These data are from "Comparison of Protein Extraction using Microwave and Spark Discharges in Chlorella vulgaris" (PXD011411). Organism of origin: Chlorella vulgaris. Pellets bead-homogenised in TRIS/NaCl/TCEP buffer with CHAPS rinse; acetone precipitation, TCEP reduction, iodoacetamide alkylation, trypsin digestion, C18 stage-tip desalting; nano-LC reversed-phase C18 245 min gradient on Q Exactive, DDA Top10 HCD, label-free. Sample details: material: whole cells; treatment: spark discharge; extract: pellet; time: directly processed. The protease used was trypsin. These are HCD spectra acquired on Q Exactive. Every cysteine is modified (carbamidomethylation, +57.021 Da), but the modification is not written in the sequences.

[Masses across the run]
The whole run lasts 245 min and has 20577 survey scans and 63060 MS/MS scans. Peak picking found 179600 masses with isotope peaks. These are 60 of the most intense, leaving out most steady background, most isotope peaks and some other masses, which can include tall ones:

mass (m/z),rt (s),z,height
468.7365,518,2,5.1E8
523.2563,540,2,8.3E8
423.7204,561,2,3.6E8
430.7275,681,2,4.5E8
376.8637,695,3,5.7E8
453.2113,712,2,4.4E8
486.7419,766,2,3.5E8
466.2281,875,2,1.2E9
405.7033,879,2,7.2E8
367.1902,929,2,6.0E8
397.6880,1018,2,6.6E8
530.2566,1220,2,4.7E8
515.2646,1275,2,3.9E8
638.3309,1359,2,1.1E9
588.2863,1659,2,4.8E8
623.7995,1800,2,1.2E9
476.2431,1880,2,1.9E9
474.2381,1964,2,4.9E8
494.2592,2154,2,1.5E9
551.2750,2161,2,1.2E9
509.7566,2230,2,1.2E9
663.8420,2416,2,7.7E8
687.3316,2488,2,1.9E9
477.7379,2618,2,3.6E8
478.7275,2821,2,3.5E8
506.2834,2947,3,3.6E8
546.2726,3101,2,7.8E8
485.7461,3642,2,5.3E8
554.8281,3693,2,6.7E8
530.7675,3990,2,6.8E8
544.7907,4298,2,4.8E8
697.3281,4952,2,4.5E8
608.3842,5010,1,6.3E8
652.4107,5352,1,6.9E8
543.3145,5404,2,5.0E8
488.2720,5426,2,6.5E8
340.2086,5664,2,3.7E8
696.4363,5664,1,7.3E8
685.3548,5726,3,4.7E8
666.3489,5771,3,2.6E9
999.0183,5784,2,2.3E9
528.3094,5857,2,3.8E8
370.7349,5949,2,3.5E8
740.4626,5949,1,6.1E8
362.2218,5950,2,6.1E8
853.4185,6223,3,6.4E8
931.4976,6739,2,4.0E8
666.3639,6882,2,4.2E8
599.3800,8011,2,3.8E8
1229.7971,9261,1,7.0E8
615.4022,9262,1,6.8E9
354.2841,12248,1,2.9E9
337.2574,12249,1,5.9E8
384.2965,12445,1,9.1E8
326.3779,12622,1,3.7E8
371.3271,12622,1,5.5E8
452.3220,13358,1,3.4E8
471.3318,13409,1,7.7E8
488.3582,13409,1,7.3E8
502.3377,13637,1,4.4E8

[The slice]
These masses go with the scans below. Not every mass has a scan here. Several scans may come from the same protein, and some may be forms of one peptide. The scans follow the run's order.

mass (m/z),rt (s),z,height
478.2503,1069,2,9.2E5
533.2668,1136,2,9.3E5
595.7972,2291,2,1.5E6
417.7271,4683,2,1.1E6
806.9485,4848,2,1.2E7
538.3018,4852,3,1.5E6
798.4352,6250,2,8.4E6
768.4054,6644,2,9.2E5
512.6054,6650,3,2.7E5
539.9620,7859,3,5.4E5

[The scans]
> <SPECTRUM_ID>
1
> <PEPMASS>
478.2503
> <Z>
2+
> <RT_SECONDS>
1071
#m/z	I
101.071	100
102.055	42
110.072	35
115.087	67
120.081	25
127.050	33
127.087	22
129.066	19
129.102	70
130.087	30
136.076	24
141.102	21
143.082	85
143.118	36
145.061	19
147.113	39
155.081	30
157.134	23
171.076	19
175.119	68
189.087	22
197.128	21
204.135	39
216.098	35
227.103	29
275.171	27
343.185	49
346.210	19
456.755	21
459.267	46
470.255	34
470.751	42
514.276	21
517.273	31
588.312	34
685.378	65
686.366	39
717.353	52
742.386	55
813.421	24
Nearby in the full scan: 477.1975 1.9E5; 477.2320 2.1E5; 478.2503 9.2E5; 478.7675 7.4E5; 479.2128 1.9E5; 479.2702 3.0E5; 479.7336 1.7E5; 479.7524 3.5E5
Likeliest peptide: AAAGPEGGGLR
Estimated probability: 0.99
Also possible: -
Identified fragments: 143.082 b2 | 175.119 y1 | 115.087 a2 | 742.386 y8 | 343.185 y7++ | 459.267 y5 | 102.055 Imm-E | 588.312 y6 | 813.421 y9

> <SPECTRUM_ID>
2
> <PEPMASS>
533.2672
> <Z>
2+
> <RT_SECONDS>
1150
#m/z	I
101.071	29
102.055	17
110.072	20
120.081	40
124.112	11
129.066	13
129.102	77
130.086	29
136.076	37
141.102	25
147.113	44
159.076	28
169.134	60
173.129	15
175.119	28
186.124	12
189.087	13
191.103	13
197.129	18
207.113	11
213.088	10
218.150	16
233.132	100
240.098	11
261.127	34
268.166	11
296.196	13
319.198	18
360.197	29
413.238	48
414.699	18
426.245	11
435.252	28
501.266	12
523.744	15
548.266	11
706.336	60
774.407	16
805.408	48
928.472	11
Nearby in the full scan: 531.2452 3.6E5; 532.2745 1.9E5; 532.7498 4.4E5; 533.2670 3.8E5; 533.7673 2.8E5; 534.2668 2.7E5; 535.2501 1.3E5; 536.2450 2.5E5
Likeliest peptide: M[Oxidation]LVGTNDTAK
Estimated probability: 0.99
Also possible: -
Identified fragments: 233.132 a2 | 129.102 y1-H2O | 706.336 y7 | 805.408 y8 | 147.113 y1 | 261.127 b2 | 130.086 y1-NH3 | 360.197 b3 | 319.198 y3 | 197.129 b2-CH4SO | 218.150 y2 | 296.196 b3-CH4SO | 501.266 prec-CH4SO++ | 548.266 y5

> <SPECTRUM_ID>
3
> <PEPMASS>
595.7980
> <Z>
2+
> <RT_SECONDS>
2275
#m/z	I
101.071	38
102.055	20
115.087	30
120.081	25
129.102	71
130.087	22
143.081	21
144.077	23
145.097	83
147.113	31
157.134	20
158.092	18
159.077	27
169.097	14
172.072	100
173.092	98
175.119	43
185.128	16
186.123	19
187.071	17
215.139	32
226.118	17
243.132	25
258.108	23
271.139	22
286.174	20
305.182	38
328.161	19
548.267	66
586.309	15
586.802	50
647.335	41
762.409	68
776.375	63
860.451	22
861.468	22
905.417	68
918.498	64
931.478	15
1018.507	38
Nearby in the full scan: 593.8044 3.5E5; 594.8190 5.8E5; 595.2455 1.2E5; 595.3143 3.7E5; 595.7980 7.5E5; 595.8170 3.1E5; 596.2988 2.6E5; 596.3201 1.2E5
Likeliest peptide: TALEEVGGEGTK
Estimated probability: 0.99
Also possible: -
Identified fragments: 173.092 b2 | 145.097 a2 | 129.102 y1-H2O | 905.417 y9 | 548.267 y6 | 776.375 y8 | 647.335 y7 | 305.182 y3 | 1018.507 y10 | 215.139 internal LE-CO | 147.113 y1 | 159.077 internal GT | 243.132 internal LE | 130.087 y1-NH3 | 102.055 Imm-E | 286.174 b3 | 157.134 internal AL-CO | 187.071 internal GE | 185.128 internal AL

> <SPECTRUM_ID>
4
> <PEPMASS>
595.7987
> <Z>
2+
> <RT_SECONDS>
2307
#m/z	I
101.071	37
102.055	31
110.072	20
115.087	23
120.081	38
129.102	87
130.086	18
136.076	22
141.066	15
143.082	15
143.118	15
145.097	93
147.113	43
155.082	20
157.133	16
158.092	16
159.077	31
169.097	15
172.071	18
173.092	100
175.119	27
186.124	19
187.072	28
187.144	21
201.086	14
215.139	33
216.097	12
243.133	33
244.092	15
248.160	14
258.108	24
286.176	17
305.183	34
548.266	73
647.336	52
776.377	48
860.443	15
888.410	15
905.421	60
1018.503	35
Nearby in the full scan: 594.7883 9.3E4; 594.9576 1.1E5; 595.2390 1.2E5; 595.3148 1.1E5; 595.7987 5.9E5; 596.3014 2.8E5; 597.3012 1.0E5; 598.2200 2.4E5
Same precursor as scan 3. The peaks in common include that scan's b3, y1, y3, y6, y7, y8, y9 and y10.
Likeliest peptide: TALEEVGGEGTK
Estimated probability: 0.99
Also possible: -
Identified fragments: 173.092 b2 | 145.097 a2 | 129.102 y1-H2O | 548.266 y6 | 905.421 y9 | 647.336 y7 | 776.377 y8 | 147.113 y1 | 1018.503 y10 | 305.183 y3 | 243.133 internal LE | 215.139 internal LE-CO | 159.077 internal GT | 102.055 Imm-E | 187.072 internal GE | 155.082 b2-H2O | 130.086 y1-NH3 | 286.176 b3 | 141.066 internal GT-H2O | 244.092 internal GGE | 248.160 y2

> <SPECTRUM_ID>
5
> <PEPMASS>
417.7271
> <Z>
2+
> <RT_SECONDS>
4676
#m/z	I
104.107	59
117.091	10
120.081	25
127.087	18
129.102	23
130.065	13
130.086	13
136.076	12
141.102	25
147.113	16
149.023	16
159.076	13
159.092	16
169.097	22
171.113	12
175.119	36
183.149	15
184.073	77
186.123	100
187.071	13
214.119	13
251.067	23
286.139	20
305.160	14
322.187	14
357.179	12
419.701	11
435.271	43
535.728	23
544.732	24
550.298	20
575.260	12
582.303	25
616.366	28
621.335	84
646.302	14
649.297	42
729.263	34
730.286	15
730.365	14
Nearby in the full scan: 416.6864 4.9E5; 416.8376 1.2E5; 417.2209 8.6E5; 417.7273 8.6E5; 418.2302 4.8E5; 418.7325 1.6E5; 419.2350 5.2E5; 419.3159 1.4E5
Likeliest peptide: NVADLFR
Estimated probability: 0.99
Also possible: -
Identified fragments: 186.123 a2 | 621.335 y5 | 435.271 y3 | 175.119 y1 | 120.081 Imm-F | 286.139 internal VAD | 550.298 y4 | 322.187 y2 | 305.160 y2-NH3 | 214.119 b2

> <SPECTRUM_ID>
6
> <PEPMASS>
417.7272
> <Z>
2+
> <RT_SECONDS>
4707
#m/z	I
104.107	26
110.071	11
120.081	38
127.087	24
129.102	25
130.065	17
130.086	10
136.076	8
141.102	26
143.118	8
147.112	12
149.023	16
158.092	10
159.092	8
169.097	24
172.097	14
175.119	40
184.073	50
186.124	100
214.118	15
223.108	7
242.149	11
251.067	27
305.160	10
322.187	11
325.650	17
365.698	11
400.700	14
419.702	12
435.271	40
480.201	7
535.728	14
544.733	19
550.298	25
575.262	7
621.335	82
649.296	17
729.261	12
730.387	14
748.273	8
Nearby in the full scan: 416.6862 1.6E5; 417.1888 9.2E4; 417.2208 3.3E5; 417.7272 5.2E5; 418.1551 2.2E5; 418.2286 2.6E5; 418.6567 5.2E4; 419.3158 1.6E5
The same precursor as scan 5. Shared peaks include that scan's b2, y1, y2, y3, y4 and y5.
Likeliest peptide: NVADLFR
Estimated probability: 0.99
Also possible: -
Identified fragments: 186.124 a2 | 621.335 y5 | 175.119 y1 | 435.271 y3 | 120.081 Imm-F | 550.298 y4 | 214.118 b2 | 322.187 y2 | 305.160 y2-NH3 | 158.092 y1-NH3

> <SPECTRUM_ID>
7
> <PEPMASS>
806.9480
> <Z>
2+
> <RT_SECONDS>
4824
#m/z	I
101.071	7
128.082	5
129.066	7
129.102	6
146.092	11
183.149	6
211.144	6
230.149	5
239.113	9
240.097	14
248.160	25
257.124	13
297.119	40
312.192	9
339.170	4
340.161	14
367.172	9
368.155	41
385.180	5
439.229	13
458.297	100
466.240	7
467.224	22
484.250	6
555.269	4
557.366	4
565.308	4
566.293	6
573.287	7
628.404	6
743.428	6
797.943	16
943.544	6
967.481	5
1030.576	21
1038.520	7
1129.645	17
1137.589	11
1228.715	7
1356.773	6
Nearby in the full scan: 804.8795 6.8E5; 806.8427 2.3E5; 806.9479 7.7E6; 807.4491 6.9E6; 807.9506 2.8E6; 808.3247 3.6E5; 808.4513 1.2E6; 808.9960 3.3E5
Likeliest peptide: QQGAVVSSLDAVPITK
Estimated probability: 0.99
Also possible: -
Identified fragments: 458.297 y4 | 368.155 b4-NH3 | 297.119 b3-NH3 | 248.160 y2 | 467.224 b5-NH3 | 1030.576 y10 | 1129.645 y11 | 797.943 prec-H2O++ | 240.097 b2-NH3 | 257.124 b2 | 1137.589 b12-H2O | 367.172 b4-H2O | 239.113 b2-H2O | 312.192 internal PIT | 129.066 internal GA | 101.071 a1 | 466.240 b5-H2O | 1228.715 y12 | 1038.520 b11-H2O | 566.293 b6-NH3 | 183.149 internal PI-CO | 628.404 y6 | 484.250 b5 | 1356.773 y14 | 743.428 y7 | 129.102 y1-H2O | 211.144 internal PI | 943.544 y9 | 385.180 b4 | 230.149 y2-H2O | 967.481 b10-H2O | 557.366 y5 | 565.308 b6-H2O

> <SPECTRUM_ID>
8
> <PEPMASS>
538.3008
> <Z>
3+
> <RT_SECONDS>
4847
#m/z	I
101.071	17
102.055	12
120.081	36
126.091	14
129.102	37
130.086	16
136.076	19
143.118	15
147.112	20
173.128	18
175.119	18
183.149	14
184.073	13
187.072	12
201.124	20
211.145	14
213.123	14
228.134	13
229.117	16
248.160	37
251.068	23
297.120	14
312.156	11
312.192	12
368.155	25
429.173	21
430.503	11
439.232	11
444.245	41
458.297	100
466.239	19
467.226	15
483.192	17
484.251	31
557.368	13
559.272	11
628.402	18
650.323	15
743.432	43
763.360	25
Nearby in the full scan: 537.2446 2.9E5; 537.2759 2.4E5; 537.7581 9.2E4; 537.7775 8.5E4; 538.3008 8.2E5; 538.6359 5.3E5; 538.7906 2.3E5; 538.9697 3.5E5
Same neutral mass as scan 7, at another charge and at about the same time. Recurring here: scan 7's b5, y2, y4, y5, y6 and y7.
Likeliest peptide: QQGAVVSSLDAVPITK
Estimated probability: 0.90
Also possible: -
Identified fragments: 458.297 y4 | 743.432 y7 | 248.160 y2 | 129.102 y1-H2O | 484.251 b5 | 368.155 b4-NH3 | 147.112 y1 | 201.124 internal SL | 466.239 b5-H2O | 628.402 y6 | 173.128 internal SL-CO | 101.071 a1 | 130.086 y1-NH3 | 229.117 internal LD | 467.226 b5-NH3 | 211.145 internal PI | 297.120 b3-NH3 | 183.149 internal PI-CO | 228.134 internal GAV | 557.368 y5 | 187.072 internal DA | 312.192 internal PIT

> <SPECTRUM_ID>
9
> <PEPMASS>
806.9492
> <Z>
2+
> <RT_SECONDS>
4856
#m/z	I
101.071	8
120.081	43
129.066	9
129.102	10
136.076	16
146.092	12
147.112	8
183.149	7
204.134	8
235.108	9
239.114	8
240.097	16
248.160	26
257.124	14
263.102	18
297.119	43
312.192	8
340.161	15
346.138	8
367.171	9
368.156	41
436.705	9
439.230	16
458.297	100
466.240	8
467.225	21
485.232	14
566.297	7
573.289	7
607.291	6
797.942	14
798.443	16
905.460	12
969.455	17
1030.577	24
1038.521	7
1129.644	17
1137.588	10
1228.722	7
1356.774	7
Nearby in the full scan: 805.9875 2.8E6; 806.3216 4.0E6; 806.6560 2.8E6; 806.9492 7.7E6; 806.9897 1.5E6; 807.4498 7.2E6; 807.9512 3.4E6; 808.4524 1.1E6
Same precursor as scan 7. The peaks in common include that scan's b2, y2, y4, y10, y11, y12 and y14.
Likeliest peptide: QQGAVVSSLDAVPITK
Estimated probability: 0.90
Also possible: -
Identified fragments: 458.297 y4 | 297.119 b3-NH3 | 368.156 b4-NH3 | 248.160 y2 | 1030.577 y10 | 467.225 b5-NH3 | 1129.644 y11 | 798.443 prec-H2O++ isotope | 240.097 b2-NH3 | 257.124 b2 | 797.942 prec-H2O++ | 129.102 y1-H2O | 1137.588 b12-H2O | 129.066 internal GA | 367.171 b4-H2O | 466.240 b5-H2O | 312.192 internal PIT | 101.071 a1 | 147.112 y1 | 239.114 b2-H2O | 1038.521 b11-H2O | 1356.774 y14 | 1228.722 y12 | 566.297 b6-NH3

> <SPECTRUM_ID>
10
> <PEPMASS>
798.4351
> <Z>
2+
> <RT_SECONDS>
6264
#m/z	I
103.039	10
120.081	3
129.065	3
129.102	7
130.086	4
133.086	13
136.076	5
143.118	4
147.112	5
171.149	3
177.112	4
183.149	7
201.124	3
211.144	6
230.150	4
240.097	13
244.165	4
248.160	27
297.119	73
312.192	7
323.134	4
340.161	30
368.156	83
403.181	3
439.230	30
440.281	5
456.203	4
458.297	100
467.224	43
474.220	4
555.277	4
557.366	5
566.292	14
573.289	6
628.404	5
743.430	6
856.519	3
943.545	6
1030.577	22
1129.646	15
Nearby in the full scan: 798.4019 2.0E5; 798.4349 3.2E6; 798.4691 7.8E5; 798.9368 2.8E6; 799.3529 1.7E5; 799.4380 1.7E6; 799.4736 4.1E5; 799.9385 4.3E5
Compared with scan 8, the neutral mass is about 17.02 Da lighter. The peaks in common include that scan's y1, y2, y4, y5, y6 and y7. Moved by the same mass: scan 8's b5 to 467.224.
Likeliest peptide: [Gln->pyro-Glu]-QQGAVVSSLDAVPITK
Estimated probability: 0.99
Also possible: -
Identified fragments: 458.297 y4 | 368.156 b4 | 297.119 b3 | 467.224 b5 | 439.230 a5 | 340.161 a4 | 248.160 y2 | 1030.577 y10 | 1129.646 y11 | 566.292 b6 | 240.097 b2 | 312.192 internal PIT | 183.149 internal PI-CO | 129.102 y1-H2O | 211.144 internal PI | 743.430 y7 | 943.545 y9 | 557.366 y5 | 147.112 y1 | 628.404 y6 | 440.281 y4-H2O | 230.150 y2-H2O | 130.086 y1-NH3 | 129.065 internal GA | 856.519 y8 | 201.124 internal SL | 403.181 internal SSLD

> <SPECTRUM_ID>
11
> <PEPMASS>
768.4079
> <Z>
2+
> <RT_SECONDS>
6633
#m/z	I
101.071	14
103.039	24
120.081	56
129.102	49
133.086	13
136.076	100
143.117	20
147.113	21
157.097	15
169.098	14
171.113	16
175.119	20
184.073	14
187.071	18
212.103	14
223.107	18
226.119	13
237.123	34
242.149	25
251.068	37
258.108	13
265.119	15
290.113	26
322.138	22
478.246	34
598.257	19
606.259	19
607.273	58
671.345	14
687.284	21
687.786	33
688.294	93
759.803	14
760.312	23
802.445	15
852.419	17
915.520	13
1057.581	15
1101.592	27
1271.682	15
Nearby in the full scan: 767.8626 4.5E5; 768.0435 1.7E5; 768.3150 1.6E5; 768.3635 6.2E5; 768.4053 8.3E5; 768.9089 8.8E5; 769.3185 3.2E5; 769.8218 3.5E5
Likeliest peptide: TYGLGELTNVAELR
Estimated probability: 0.85
Also possible: -
Identified fragments: 136.076 Imm-Y | 237.123 a2 | 1101.592 y10 | 322.138 b3 | 175.119 y1 | 265.119 b2 | 802.445 y7 | 1271.682 y12 | 915.520 y8

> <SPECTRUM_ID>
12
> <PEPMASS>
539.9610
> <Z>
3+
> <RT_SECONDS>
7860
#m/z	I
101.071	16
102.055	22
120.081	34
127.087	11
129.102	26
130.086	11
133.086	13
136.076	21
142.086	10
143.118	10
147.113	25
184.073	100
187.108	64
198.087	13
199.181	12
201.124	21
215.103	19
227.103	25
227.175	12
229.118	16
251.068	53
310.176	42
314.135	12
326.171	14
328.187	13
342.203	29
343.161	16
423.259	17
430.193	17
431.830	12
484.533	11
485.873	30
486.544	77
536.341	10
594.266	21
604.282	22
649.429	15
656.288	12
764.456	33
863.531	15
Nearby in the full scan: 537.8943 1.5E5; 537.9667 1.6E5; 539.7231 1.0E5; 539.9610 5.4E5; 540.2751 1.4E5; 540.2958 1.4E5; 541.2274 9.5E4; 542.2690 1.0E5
Likeliest peptide: DVQSPEVVDLLIYK
Estimated probability: 0.99
Also possible: -
Identified fragments: 187.108 a2 | 310.176 y2 | 764.456 y6 | 342.203 internal DLL | 129.102 y1-H2O | 147.113 y1 | 102.055 Imm-E | 136.076 Imm-Y | 215.103 b2 | 430.193 b4 | 423.259 y3 | 101.071 Imm-Q | 343.161 b3 | 649.429 y5 | 863.531 y7 | 326.171 internal PEV | 328.187 internal EVV | 656.288 b6 | 314.135 internal SPE | 130.086 y1-NH3 | 536.341 y4

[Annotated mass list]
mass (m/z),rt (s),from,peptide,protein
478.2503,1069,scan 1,AAAGPEGGGLR,Uncharacterized protein (A0A9D4TUC3)
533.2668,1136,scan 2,M[Oxidation]LVGTNDTAK,EF-hand domain-containing protein (A0A9D4TF75)
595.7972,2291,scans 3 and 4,TALEEVGGEGTK,EF-hand domain-containing protein (A0A9D4TF75)
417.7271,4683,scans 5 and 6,NVADLFR,Complex 1 LYR protein domain-containing protein (A0A9D4TPZ5)
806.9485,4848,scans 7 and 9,QQGAVVSSLDAVPITK,EF-hand domain-containing protein (A0A9D4TGC4)
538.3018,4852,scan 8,QQGAVVSSLDAVPITK,EF-hand domain-containing protein (A0A9D4TGC4)
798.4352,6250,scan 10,[Gln->pyro-Glu]-QQGAVVSSLDAVPITK,EF-hand domain-containing protein (A0A9D4TGC4)
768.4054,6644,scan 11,TYGLGELTNVAELR,Complex 1 LYR protein domain-containing protein (A0A9D4TPZ5)
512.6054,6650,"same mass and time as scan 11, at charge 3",TYGLGELTNVAELR,Complex 1 LYR protein domain-containing protein (A0A9D4TPZ5)
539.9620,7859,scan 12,DVQSPEVVDLLIYK,Complex 1 LYR protein domain-containing protein (A0A9D4TPZ5)

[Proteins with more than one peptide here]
- Scans 2, 3 and 4: 2 peptides of EF-hand domain-containing protein (D9Q98_009444, A0A9D4TF75). These scans cover residues 139-148 and 177-188 of its 217 residues.
- Scans 5, 6, 11 and 12: 3 peptides of Complex 1 LYR protein domain-containing protein (D9Q98_004620, A0A9D4TPZ5). These scans cover residues 47-60, 62-68 and 72-85 of its 133 residues.